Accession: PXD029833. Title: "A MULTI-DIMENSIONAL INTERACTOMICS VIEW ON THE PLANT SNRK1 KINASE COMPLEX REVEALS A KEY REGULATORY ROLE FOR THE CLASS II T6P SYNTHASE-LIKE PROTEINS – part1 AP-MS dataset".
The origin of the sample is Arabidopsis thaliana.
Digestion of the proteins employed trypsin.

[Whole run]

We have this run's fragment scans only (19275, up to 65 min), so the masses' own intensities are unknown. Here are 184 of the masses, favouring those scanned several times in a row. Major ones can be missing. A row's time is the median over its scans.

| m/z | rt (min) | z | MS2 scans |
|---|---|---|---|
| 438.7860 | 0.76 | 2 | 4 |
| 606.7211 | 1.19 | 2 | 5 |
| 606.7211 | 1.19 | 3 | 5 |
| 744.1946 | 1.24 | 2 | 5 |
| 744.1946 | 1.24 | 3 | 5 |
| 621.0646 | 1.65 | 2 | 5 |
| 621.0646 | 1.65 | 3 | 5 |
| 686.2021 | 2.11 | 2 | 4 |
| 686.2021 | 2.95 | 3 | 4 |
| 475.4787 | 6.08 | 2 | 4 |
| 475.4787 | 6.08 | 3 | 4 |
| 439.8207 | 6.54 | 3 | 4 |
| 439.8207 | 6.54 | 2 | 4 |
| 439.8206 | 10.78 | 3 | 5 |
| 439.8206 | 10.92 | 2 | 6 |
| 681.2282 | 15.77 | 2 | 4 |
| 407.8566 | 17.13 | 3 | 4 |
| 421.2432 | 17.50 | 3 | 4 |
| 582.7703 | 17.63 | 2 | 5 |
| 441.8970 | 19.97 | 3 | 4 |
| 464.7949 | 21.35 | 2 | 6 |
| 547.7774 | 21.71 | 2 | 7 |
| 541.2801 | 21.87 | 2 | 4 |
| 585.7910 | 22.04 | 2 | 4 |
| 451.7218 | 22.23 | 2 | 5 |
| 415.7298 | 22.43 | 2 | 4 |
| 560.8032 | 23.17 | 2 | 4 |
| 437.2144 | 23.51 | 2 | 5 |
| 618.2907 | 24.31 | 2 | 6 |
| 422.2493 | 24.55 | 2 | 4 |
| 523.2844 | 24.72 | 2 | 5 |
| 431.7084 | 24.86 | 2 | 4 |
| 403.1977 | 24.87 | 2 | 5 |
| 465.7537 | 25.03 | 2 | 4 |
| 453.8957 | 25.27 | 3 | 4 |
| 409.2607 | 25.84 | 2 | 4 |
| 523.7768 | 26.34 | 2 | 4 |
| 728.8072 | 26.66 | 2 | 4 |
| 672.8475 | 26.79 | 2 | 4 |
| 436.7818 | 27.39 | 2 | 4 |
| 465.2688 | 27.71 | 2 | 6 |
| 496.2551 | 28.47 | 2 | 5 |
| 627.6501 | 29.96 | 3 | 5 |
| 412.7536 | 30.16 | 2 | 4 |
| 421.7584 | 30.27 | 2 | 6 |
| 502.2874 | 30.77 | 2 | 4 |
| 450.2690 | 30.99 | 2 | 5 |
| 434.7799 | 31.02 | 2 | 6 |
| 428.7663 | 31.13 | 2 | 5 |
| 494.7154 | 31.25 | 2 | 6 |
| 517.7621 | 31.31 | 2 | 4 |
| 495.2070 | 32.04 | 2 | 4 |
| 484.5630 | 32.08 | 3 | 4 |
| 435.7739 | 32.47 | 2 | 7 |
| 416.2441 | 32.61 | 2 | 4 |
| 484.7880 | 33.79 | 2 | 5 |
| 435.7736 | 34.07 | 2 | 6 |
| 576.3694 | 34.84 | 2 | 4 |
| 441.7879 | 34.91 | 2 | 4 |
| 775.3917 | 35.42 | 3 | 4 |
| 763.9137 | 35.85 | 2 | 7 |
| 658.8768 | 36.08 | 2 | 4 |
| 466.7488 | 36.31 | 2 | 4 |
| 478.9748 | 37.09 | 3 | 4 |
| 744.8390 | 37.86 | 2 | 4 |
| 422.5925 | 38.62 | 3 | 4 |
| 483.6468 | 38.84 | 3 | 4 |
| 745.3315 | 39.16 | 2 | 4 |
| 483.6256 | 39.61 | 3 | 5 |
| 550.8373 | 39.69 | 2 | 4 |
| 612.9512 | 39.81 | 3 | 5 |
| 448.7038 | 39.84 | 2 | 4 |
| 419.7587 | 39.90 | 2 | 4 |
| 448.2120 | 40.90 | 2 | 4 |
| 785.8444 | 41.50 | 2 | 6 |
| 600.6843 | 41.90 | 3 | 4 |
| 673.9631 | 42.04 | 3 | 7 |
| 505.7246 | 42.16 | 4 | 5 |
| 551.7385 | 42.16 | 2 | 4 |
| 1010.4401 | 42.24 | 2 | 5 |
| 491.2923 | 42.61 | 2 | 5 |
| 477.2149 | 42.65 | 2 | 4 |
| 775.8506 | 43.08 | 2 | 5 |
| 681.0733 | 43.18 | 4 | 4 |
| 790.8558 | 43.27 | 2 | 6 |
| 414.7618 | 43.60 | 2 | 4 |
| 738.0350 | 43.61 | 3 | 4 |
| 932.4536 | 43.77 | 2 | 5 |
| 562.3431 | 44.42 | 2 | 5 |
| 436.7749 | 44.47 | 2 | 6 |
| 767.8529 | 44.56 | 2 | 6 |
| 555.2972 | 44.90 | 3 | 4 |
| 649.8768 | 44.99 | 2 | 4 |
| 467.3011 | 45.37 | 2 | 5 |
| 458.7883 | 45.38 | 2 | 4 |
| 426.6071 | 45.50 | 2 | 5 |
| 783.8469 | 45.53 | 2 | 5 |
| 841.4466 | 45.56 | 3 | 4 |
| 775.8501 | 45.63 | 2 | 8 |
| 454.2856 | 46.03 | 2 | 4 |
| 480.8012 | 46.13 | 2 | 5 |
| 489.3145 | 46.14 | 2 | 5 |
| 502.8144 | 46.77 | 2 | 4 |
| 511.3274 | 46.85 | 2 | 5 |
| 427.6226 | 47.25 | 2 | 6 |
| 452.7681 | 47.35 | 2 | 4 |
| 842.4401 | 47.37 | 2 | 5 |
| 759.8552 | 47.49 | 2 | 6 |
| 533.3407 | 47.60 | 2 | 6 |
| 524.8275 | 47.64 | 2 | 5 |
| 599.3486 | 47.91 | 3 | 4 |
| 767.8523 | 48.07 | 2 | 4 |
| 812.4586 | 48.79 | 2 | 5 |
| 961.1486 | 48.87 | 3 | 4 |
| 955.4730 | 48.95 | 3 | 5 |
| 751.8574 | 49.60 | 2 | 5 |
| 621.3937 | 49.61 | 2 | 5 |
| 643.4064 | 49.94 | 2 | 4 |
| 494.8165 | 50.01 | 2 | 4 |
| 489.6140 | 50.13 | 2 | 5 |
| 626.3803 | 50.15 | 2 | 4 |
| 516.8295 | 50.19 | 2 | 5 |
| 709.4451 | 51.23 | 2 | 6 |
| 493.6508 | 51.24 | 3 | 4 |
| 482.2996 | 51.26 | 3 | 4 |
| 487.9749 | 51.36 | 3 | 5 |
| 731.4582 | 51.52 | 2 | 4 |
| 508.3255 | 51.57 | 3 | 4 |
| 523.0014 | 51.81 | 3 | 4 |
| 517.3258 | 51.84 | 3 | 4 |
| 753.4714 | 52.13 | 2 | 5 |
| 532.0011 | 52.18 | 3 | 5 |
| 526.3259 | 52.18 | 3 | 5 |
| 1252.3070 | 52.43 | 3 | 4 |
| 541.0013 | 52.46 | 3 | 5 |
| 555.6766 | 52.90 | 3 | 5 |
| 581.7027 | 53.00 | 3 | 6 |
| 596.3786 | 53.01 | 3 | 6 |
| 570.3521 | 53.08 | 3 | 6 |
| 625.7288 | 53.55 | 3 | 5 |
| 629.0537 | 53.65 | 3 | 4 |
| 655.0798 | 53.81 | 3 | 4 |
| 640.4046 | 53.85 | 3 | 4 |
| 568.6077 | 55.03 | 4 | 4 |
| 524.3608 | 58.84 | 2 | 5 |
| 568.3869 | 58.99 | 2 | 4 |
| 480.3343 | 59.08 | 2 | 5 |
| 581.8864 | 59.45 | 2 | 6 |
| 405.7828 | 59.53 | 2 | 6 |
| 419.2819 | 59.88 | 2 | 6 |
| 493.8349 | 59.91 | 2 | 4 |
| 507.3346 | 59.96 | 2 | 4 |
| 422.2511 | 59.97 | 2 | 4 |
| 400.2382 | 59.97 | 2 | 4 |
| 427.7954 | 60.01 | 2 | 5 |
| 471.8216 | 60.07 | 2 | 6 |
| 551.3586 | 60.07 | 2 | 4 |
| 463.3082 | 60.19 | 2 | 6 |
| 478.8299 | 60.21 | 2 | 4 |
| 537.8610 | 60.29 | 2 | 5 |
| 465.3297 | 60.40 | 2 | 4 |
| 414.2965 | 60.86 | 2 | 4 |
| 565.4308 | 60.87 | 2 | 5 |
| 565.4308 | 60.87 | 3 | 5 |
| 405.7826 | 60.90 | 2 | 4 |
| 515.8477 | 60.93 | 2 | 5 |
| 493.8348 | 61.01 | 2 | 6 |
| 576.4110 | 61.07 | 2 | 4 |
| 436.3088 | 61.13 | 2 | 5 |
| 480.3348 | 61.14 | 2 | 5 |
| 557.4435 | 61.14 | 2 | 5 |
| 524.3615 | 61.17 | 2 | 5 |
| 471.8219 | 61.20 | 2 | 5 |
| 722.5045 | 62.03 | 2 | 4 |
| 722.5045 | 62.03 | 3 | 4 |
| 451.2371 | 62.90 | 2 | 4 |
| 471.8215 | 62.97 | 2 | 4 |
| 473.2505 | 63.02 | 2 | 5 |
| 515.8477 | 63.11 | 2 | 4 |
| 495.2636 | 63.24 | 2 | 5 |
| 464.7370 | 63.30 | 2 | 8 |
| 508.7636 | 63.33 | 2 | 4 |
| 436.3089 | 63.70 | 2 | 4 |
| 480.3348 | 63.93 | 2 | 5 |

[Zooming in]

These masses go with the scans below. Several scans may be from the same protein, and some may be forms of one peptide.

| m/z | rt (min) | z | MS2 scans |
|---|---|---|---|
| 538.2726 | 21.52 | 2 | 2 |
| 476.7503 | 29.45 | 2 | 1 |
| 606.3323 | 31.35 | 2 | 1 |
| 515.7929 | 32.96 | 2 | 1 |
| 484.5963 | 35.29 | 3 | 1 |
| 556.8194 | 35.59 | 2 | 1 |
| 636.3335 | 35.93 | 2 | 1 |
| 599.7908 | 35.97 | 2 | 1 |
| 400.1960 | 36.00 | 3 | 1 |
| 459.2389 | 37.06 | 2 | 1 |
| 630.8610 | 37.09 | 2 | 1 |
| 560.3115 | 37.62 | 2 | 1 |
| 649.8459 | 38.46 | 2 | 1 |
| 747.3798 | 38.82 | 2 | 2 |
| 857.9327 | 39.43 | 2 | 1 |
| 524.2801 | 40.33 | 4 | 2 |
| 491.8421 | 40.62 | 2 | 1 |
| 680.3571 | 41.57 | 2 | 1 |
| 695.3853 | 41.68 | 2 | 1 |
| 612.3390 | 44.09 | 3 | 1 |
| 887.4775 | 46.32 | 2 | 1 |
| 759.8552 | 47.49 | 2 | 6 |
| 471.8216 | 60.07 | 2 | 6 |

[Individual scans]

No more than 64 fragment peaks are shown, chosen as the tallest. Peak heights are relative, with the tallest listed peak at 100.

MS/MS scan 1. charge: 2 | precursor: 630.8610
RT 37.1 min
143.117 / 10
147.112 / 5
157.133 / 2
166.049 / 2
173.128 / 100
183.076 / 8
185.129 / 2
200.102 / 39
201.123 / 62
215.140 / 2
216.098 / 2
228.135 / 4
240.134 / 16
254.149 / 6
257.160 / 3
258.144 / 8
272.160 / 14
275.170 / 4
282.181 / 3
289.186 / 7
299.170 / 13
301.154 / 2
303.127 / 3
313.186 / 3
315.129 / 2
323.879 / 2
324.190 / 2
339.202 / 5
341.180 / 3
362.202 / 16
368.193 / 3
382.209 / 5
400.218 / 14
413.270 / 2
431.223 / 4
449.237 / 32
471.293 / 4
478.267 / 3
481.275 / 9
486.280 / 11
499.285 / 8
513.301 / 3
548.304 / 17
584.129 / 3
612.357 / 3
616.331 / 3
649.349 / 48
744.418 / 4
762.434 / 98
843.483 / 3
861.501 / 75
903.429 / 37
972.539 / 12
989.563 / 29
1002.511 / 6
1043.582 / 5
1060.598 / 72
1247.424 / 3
Likeliest peptide: SIAQVLTVSSQK
Probability: 0.99
Protein: Large ribosomal subunit protein uL29z (RPL35A, Q9SF53) (or a close relative)
Fragment ions:
  173.128 a2+
  762.434 y7+
  861.501 y8+
  1060.598 y10+
  201.123 b2+
  649.349 y6+
  200.102 int AQ
  449.237 y4+
  989.563 y9+
  548.304 y5+
  362.202 y3+
  400.218 b4+
  272.160 b3+
  299.170 int AQV
  972.539 y9-NH3+
  486.280 y9-H2O++
  481.275 b5-H2O+
  258.144 y2-NH3+
  499.285 b5+
  254.149 b3-H2O+
  147.112 y1+
  1043.582 y10-NH3+
  382.209 b4-H2O+
  471.293 a5+
  744.418 y7-H2O+
  431.223 y4-H2O+
  275.170 y2+
  228.135 int QV
  257.160 y2-H2O+
  303.127 int SSQ
  313.186 int IAQ
  843.483 y8-H2O+
  216.098 int SQ
  215.140 int LT
  185.129 int IA
  157.133 int IA-CO

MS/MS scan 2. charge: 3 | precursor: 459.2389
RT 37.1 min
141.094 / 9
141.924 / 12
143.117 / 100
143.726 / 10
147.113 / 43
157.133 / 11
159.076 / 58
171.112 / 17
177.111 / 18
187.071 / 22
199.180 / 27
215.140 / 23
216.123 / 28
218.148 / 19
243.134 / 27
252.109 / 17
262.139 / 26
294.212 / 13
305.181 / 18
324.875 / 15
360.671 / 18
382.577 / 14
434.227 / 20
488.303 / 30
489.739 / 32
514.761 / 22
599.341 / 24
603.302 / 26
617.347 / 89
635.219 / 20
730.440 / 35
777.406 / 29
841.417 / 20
Likeliest peptide: GLINHM[Oxidation]LFESAK
Probability: 0.99
Protein: hypothetical protein (At3g17300, A0A384L5T1)
Fragment ions:
  143.117 a2+
  147.113 y1+
  489.739 y8++
  777.406 b7-H2O+
  603.302 y10++
  841.417 y7+
  434.227 y4+
  218.148 y2+
  305.181 y3+
  171.112 b2+

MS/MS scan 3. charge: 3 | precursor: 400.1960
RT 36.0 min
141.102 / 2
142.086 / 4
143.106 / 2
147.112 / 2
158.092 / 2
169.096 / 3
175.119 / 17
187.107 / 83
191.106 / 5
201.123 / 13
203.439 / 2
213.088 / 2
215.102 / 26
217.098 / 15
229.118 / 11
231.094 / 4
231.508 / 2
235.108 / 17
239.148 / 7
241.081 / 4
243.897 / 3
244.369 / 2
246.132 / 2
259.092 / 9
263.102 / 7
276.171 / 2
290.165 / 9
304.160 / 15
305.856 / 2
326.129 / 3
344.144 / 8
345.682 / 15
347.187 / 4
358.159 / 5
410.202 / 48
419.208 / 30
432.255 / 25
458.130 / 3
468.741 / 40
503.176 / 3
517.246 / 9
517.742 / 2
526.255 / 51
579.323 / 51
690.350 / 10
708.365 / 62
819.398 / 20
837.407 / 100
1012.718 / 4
Likeliest peptide: FDVEEFKER
Probability: 0.99
Protein: U1-type domain-containing protein (At3g05760, A0A384LKV1)
Fragment ions:
  837.407 y6+
  187.107 int DV-CO
  708.365 y5+
  579.323 y4+
  526.255 y8++
  410.202 y6-H2O++
  468.741 y7++
  419.208 y6++
  215.102 int DV
  432.255 y3+
  819.398 y6-H2O+
  235.108 a2+
  175.119 y1+
  304.160 y2+
  345.682 y5-H2O++
  201.123 int VE-CO
  229.118 int VE
  690.350 y5-H2O+
  290.165 y4++
  259.092 int EE
  517.246 y8-H2O++
  344.144 int DVE
  263.102 b2+
  358.159 int VEE
  241.081 int EE-H2O
  517.742 y8-NH3++
  276.171 int FK
  158.092 y1-NH3+

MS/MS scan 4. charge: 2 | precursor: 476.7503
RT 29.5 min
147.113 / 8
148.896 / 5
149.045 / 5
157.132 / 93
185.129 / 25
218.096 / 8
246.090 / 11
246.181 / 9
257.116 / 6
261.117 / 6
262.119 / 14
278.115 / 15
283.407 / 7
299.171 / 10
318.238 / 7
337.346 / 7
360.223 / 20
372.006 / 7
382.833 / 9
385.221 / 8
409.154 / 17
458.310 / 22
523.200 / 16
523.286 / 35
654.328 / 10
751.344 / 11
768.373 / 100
Likeliest peptide: AINMYNVK
Probability: 0.99
Protein: Ribosome biogenesis regulatory protein homolog (At2g37990, Q9SH88)
Fragment ions:
  768.373 y6+
  157.132 a2+
  523.286 y4+
  185.129 b2+
  360.223 y3+
  409.154 int NMY
  523.200 int NMYN
  278.115 int YN
  751.344 y6-NH3+
  246.090 int NM
  299.171 b3+
  654.328 y5+
  246.181 y2+
  218.096 int NM-CO
  147.113 y1+

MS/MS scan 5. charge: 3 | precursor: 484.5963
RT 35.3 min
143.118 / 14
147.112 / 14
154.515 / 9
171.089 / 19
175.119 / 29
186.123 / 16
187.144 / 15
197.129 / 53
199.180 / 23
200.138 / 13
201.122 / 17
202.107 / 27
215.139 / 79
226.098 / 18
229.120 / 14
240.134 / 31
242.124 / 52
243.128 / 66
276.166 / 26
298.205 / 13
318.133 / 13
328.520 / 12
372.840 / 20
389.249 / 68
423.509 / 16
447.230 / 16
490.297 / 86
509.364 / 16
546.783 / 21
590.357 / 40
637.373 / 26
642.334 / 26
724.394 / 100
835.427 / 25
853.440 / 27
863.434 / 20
Likeliest peptide: EIVEKESFTLTR
Probability: 0.99
Protein: hypothetical protein (At1g30880, A0A178WNP1)
Fragment ions:
  724.394 y6+
  490.297 y4+
  215.139 a2+
  389.249 y3+
  175.119 y1+
  853.440 y7+
  276.166 y2+
  637.373 y5+
  835.427 y7-H2O+
  546.783 y9-H2O++
  201.122 int VE-CO
  186.123 y3-H2O++
  229.120 int VE

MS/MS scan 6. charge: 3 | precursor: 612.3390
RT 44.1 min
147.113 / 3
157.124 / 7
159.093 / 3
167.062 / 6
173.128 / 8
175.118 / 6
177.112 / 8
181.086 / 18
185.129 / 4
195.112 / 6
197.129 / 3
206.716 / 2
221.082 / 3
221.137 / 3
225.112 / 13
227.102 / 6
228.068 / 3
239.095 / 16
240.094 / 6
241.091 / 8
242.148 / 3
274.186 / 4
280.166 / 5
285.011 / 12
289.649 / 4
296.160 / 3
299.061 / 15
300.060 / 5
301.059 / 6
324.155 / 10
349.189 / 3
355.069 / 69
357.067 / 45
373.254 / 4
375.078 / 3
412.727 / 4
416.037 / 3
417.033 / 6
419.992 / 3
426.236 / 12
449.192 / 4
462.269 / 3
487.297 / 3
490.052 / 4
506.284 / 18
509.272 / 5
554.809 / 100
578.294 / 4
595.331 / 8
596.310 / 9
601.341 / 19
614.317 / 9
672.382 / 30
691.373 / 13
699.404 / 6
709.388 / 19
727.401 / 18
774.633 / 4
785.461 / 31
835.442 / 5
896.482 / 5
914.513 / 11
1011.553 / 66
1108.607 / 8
Likeliest peptide: PSLQTSLPPELANNVVR
Probability: 0.99
Protein: hypothetical protein (At3g17300, A0A384L5T1)
Fragment ions:
  554.809 y10++
  1011.553 y9+
  785.461 y7+
  672.382 y6+
  601.341 y5+
  709.388 b7-H2O+
  506.284 y9++
  727.401 b7+
  426.236 b4+
  914.513 y8+
  324.155 int PPE
  596.310 b6-H2O+
  614.317 b6+
  1108.607 y10+
  195.112 int PP
  175.118 y1+
  227.102 int PE
  699.404 a7+
  509.272 b5-H2O+
  896.482 y8-H2O+
  280.166 b3-H2O+
  274.186 y2+
  373.254 y3+
  185.129 int LA
  242.148 int LQ
  487.297 y4+

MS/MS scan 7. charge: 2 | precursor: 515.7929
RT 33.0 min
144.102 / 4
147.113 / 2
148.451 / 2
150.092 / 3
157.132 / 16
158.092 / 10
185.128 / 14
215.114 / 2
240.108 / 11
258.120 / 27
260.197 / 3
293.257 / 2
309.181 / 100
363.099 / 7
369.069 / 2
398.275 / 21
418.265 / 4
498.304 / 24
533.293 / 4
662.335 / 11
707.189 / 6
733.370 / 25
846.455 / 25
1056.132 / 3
Likeliest peptide: ALLAEDSALK
Probability: 0.99
Protein: Succinate dehydrogenase subunit 7B, mitochondrial (SDH7B, Q3E870)
Fragment ions:
  846.455 y8+
  733.370 y7+
  157.132 a2+
  185.128 b2+
  662.335 y6+
  533.293 y5+
  418.265 y4+
  260.197 y2+
  147.113 y1+

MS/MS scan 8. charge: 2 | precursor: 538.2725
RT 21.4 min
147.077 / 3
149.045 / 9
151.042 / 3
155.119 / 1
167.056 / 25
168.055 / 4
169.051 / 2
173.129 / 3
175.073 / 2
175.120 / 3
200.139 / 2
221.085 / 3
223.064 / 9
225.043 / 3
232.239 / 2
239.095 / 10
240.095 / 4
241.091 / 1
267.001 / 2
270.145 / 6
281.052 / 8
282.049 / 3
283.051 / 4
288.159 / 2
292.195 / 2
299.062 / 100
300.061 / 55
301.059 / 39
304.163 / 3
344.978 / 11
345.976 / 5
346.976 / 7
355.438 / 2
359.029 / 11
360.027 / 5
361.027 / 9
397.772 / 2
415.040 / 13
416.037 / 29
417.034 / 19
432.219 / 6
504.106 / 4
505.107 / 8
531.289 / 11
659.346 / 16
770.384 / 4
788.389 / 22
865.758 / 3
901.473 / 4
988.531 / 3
Likeliest peptide: SSLEQVQER
Probability: 0.99
Protein: U1-type domain-containing protein (At3g05760, A0A384LKV1)
Fragment ions:
  788.389 y6+
  659.346 y5+
  531.289 y4+
  270.145 b3-H2O+
  432.219 y3+
  901.473 y7+
  770.384 y6-H2O+
  175.120 y1+
  147.077 a2+
  304.163 y2+
  175.073 b2+
  288.159 b3+

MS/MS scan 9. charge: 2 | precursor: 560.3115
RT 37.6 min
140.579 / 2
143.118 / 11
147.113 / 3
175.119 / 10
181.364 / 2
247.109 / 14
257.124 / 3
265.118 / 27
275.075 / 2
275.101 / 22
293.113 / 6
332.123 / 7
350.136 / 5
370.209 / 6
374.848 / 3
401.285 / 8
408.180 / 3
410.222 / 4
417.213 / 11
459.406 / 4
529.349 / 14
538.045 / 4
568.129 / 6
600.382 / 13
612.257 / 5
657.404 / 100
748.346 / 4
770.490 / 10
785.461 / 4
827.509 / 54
Likeliest peptide: EYGIGAQIIR
Probability: 0.90
Alternatives: EYGIGAQILR - 0.10
These differ only by I and L, which have the same mass.
Protein: Bifunctional riboflavin biosynthesis protein RIBA 1, chloroplastic (RIBA1, P47924) (or a close relative)
Fragment ions (best match):
  657.404 y6+
  827.509 y8+
  265.118 a2+
  275.101 b2-H2O+
  529.349 y4+
  600.382 y5+
  770.490 y7+
  175.119 y1+
  401.285 y3+
  332.123 b3-H2O+
  293.113 b2+
  370.209 int IGAQ
  350.136 b3+
  257.124 int GAQ

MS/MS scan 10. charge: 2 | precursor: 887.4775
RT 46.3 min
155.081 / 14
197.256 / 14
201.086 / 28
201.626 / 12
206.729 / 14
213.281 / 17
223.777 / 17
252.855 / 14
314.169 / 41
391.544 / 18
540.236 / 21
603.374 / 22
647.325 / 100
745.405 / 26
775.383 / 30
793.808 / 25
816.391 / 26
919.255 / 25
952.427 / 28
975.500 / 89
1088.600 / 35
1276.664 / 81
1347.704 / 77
Likeliest peptide: EALLASTLSLQPNFNR
Probability: 0.99
Protein: Uncharacterized protein (Q8L937)
Fragment ions:
  647.325 y5+
  975.500 y8+
  1276.664 y11+
  1347.704 y12+
  314.169 b3+
  775.383 y6+
  201.086 b2+

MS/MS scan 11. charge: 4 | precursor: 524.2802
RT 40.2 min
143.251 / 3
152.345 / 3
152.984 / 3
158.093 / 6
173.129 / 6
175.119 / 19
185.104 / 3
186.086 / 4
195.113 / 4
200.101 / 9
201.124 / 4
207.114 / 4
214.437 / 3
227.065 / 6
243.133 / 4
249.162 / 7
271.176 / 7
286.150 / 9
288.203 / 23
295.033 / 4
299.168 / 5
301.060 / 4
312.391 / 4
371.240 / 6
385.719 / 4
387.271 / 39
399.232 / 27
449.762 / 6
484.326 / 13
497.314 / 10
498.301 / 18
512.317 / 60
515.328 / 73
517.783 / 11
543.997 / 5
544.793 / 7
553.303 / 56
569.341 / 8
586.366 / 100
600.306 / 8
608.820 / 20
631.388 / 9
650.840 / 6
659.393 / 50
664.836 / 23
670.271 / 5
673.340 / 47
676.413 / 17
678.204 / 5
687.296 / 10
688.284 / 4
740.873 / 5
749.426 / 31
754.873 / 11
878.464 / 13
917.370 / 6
Likeliest peptide: RELIFKEDGQEYAQVLR
Probability: 0.99
Protein: Eukaryotic translation initiation factor 4C (MXH1.2, F4K1D3)
Fragment ions:
  586.366 y5+
  515.328 y4+
  512.317 b4+
  659.393 b5+
  673.340 b11++
  387.271 y3+
  749.426 y6+
  399.232 b3+
  288.203 y2+
  608.820 b10++
  175.119 y1+
  498.301 y4-NH3+
  484.326 a4+
  878.464 y7+
  754.873 b12++
  631.388 a5+
  286.150 b2+
  200.101 int AQ
  569.341 y5-NH3+
  600.306 b10-NH3++
  271.176 y2-NH3+
  544.793 b9++
  371.240 a3+
  158.093 y1-NH3+
  449.762 b7-H2O++
  299.168 int AQV
  243.133 int EL
  186.086 int GQ

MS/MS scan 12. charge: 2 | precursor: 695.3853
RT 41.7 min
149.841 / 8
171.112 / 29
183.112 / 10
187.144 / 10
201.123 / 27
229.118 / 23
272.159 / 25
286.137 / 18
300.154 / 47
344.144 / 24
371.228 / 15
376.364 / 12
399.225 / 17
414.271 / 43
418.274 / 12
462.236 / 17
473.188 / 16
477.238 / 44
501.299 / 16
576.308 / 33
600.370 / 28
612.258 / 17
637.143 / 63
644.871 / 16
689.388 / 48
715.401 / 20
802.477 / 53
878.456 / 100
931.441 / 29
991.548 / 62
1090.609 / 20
Likeliest peptide: LGEVLYDVSPGLK
Probability: 0.99
Protein: hypothetical protein (At5g09380, A0A384KIZ2)
Fragment ions:
  878.456 y8+
  991.548 y9+
  300.154 b3+
  414.271 y4+
  171.112 b2+
  600.370 y6+
  201.123 int EV-CO
  272.159 a3+
  229.118 int EV
  715.401 y7+
  1090.609 y10+
  286.137 int GEV
  399.225 b4+
  501.299 y5+
  371.228 a4+

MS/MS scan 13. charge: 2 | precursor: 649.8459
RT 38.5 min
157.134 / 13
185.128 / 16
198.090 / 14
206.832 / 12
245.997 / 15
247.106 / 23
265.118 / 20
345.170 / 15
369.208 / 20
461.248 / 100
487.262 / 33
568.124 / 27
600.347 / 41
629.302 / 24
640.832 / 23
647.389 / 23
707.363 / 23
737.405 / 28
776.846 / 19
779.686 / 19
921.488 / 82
Likeliest peptide: none found

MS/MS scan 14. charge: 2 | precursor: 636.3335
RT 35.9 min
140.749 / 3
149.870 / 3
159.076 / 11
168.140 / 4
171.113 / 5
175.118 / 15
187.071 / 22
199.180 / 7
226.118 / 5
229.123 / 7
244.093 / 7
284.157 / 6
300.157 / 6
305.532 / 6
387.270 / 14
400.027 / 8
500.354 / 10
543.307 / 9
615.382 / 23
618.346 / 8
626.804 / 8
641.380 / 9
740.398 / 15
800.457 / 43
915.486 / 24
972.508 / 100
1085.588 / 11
Likeliest peptide: GEIGDGQDILVR
Probability: 0.99
Protein: Bifunctional riboflavin biosynthesis protein RIBA 1, chloroplastic (RIBA1, P47924)
Fragment ions:
  972.508 y9+
  800.457 y7+
  915.486 y8+
  615.382 y5+
  187.071 b2+
  175.118 y1+
  387.270 y3+
  1085.588 y10+
  159.076 a2+
  500.354 y4+
  244.093 int QD
  300.157 b3+
  171.113 int IG

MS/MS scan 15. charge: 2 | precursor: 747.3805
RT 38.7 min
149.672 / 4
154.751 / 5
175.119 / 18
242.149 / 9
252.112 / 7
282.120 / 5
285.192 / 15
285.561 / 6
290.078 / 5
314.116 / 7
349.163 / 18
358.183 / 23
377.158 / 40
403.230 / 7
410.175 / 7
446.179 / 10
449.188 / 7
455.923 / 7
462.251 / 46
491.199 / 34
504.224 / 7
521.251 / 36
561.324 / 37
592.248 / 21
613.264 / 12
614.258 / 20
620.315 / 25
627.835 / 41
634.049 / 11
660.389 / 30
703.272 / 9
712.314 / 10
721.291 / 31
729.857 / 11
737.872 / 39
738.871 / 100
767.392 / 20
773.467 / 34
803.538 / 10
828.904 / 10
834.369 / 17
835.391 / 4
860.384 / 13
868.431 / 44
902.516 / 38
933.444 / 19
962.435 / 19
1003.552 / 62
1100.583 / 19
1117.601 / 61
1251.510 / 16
Likeliest peptide: [Gln->pyro-Glu]-QQHNTELVVGMVR
Probability: 0.99
Protein: hypothetical protein (At3g17300, A0A384L5T1)
Fragment ions:
  738.871 prec-NH3++
  1003.552 y9+
  1117.601 y10+
  462.251 y4+
  627.835 y11++
  377.158 b3+
  902.516 y8+
  561.324 y5+
  491.199 b4+
  773.467 y7+
  721.291 b6+
  660.389 y6+
  592.248 b5+
  1100.583 y10-NH3+
  933.444 b8+
  175.119 y1+
  349.163 a3+
  834.369 b7+
  703.272 b6-H2O+
  252.112 int HN

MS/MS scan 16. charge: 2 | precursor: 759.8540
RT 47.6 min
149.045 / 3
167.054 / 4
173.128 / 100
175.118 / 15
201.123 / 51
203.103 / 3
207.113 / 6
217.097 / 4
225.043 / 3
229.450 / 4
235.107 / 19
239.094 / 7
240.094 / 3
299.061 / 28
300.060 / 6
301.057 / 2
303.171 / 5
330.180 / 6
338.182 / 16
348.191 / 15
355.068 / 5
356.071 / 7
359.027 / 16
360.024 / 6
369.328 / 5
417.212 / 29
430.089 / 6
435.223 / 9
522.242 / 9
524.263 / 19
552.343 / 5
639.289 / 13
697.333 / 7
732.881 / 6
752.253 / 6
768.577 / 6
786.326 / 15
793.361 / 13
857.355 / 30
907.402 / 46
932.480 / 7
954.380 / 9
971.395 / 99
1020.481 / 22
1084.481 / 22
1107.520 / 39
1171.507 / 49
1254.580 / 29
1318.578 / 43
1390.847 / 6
Likeliest peptide: no peptide assigned

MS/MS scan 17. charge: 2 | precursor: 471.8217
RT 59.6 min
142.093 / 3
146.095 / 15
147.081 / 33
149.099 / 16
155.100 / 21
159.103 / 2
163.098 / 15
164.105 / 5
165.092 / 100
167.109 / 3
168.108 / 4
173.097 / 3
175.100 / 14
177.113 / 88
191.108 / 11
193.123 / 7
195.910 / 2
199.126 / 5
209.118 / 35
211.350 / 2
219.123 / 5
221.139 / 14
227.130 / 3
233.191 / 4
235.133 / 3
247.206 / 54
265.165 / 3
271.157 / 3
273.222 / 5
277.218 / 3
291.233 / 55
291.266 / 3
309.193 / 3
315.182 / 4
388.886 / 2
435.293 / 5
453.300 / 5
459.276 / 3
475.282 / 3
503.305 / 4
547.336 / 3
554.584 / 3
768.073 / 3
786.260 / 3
Likeliest peptide: unassigned

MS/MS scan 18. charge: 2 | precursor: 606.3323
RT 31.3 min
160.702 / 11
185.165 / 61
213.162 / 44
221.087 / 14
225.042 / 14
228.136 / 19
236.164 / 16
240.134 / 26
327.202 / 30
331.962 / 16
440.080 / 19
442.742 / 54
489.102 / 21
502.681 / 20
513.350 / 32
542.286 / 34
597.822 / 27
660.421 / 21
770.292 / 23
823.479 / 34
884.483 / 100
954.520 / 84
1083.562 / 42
Likeliest peptide: KEMYFPIRK
Probability: 0.99
Protein: Large ribosomal subunit protein uL29z (RPL35A, Q9SF53) (or a close relative)
Fragment ions:
  954.520 y7+
  1083.562 y8+
  823.479 y6+
  542.286 y8++
  513.350 y4+
  597.822 prec-NH3++
  240.134 b2-H2O+
  660.421 y5+

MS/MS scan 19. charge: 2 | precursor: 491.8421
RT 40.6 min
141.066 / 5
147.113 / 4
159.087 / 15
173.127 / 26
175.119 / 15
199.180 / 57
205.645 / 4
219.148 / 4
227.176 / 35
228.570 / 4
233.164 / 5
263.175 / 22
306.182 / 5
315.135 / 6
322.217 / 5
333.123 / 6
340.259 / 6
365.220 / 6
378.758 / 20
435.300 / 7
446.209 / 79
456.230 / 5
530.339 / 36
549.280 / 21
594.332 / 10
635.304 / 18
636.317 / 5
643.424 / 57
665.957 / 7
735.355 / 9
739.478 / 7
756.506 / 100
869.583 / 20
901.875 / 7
Likeliest peptide: LLLLNLKR
Probability: 0.95
Protein: Histone H1.1 (At1g06760, P26568)
Fragment ions:
  756.506 y6+
  643.424 y5+
  199.180 a2+
  530.339 y4+
  227.176 b2+
  869.583 y7+
  378.758 y6++
  175.119 y1+
  739.478 y6-NH3+
  435.300 y7++
  340.259 b3+
  322.217 y5++

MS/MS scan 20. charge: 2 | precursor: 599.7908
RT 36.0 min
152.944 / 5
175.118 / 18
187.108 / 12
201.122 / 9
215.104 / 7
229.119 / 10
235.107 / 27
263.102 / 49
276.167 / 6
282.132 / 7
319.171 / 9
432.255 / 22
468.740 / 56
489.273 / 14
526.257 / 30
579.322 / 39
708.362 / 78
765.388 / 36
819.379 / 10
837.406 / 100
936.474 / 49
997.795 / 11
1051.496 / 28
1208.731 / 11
Same neutral mass as scan 3, at another charge and at about the same time. Shared peaks include scan 3's b2+, y1+, y3+, y4+, y5+, y6+, y7++ and y8++.
Likeliest peptide: FDVEEFKER
Probability: 0.99
Protein: U1-type domain-containing protein (At3g05760, A0A384LKV1)
Fragment ions:
  837.406 y6+
  708.362 y5+
  468.740 y7++
  263.102 b2+
  936.474 y7+
  579.322 y4+
  526.257 y8++
  1051.496 y8+
  235.107 a2+
  432.255 y3+
  175.118 y1+
  187.108 int DV-CO
  229.119 int VE
  201.122 int VE-CO
  215.104 int DV

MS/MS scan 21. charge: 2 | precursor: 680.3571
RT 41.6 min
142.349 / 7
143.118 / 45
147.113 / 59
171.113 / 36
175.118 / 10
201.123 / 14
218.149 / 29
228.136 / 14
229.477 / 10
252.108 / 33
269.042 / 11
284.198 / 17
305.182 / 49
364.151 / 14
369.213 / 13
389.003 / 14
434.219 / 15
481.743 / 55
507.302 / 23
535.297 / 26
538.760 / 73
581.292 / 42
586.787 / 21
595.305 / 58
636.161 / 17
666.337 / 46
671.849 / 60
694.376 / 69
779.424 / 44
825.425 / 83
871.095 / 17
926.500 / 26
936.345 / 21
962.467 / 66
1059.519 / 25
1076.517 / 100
Compared with scan 2, this peptide measures about 16.00 Da lighter. Recurring here: that scan's b2+, y1+, y2+, y3+ and y4+. Shifted by that mass, divided by the ion's charge: scan 2's y7+ to 825.425, y8++ to 481.743, y10++ to 595.305.
Likeliest peptide: GLINHMLFESAK
Probability: 0.99
Protein: hypothetical protein (At3g17300, A0A384L5T1)
Fragment ions:
  1076.517 y9+
  825.425 y7+
  538.760 y9++
  694.376 y6+
  962.467 y8+
  671.849 prec-NH3++
  147.113 y1+
  595.305 y10++
  481.743 y8++
  305.182 y3+
  666.337 b6+
  143.118 a2+
  779.424 b7+
  581.292 y5+
  171.113 b2+
  252.108 int NH
  218.149 y2+
  535.297 b5+
  926.500 b8+
  507.302 a5+
  586.787 y10-NH3++
  284.198 b3+
  434.219 y4+
  364.151 int FES
  228.136 int IN
  201.123 y2-NH3+

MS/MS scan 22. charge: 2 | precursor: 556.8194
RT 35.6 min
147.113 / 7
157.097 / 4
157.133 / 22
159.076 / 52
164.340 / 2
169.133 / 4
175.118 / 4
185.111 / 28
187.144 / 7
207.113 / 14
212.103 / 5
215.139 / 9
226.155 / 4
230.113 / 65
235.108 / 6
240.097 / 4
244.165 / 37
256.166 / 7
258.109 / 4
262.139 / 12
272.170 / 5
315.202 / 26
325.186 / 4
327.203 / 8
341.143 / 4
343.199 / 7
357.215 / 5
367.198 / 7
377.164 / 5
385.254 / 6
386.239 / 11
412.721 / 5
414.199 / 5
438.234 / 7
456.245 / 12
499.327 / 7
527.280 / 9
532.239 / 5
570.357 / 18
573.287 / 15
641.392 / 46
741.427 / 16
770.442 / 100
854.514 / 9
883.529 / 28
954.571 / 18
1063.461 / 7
Likeliest peptide: SAAIEAALAAPK
Probability: 0.99
Protein: hypothetical protein (At1g30880, A0A178WNP1)
Fragment ions:
  770.442 y8+
  230.113 b3+
  159.076 b2+
  641.392 y7+
  244.165 y2+
  883.529 y9+
  315.202 y3+
  954.571 y10+
  570.357 y6+
  386.239 y4+
  327.203 int AALA
  147.113 y1+
  499.327 y5+
  343.199 b4+
  256.166 int AAI
  212.103 b3-H2O+
  325.186 b4-H2O+
  226.155 y2-H2O+

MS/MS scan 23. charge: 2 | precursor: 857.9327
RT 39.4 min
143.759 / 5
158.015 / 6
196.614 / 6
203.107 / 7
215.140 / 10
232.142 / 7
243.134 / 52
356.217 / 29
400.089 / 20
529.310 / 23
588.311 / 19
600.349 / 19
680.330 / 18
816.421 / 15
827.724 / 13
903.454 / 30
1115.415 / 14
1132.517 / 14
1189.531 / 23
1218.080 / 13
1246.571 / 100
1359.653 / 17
Likeliest peptide: unassigned

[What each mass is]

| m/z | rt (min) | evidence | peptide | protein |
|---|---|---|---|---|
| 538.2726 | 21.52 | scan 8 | SSLEQVQER | U1-type domain-containing protein (A0A384LKV1) |
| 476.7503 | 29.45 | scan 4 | AINMYNVK | At2g37990 |
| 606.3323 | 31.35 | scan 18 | KEMYFPIRK | RPL35A (or a close relative) |
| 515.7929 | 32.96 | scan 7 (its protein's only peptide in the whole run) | ALLAEDSALK | SDH7B (rests on one peptide) |
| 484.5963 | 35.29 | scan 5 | EIVEKESFTLTR | hypothetical protein (A0A178WNP1) |
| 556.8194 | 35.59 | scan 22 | SAAIEAALAAPK | hypothetical protein (A0A178WNP1) |
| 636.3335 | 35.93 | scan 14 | GEIGDGQDILVR | RIBA1 |
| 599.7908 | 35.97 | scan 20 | FDVEEFKER | U1-type domain-containing protein (A0A384LKV1) |
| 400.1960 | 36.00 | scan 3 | FDVEEFKER | U1-type domain-containing protein (A0A384LKV1) |
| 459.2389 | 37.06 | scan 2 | GLINHM[Oxidation]LFESAK | hypothetical protein (A0A384L5T1) |
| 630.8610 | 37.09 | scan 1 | SIAQVLTVSSQK | RPL35A (or a close relative) |
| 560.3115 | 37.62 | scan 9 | EYGIGAQIIR | RIBA1 (or a close relative) |
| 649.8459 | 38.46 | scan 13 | unknown | - |
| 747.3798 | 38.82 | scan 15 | [Gln->pyro-Glu]-QQHNTELVVGMVR | hypothetical protein (A0A384L5T1) |
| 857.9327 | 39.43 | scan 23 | unknown | - |
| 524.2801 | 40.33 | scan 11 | RELIFKEDGQEYAQVLR | MXH1.2 |
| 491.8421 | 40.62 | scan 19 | LLLLNLKR | At1g06760 |
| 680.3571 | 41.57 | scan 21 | GLINHMLFESAK | hypothetical protein (A0A384L5T1) |
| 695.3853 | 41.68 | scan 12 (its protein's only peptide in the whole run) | LGEVLYDVSPGLK | hypothetical protein (A0A384KIZ2) (rests on one peptide) |
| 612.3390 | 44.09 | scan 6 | PSLQTSLPPELANNVVR | hypothetical protein (A0A384L5T1) |
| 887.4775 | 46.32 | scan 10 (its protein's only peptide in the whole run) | EALLASTLSLQPNFNR | Uncharacterized protein (Q8L937) (rests on one peptide) |
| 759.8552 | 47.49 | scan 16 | unknown | - |
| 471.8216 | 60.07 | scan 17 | unknown | - |

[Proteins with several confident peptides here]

- Scans 1 and 18: 2 peptides of Large ribosomal subunit protein uL29z (RPL35A, Q9SF53). These scans cover residues 53-64 and 110-118 of its 123 residues. Each could also come from a close relative.
- Scans 2, 6, 15 and 21: 3 peptides of hypothetical protein (At3g17300, A0A384L5T1). These scans cover residues 2-18, 33-45 and 70-81 of its 91 residues.
- Scans 3, 8 and 20: 2 peptides of U1-type domain-containing protein (At3g05760, A0A384LKV1). These scans cover residues 18-26 and 120-128 of its 202 residues.
- Scans 5 and 22: 2 peptides of hypothetical protein (At1g30880, A0A178WNP1). These scans cover residues 19-30 and 35-46 of its 120 residues.
- Scans 9 and 14: 2 peptides of Bifunctional riboflavin biosynthesis protein RIBA 1, chloroplastic (RIBA1, P47924). These scans cover residues 368-379 and 460-469 of its 543 residues. 1 of the peptides could also come from a close relative.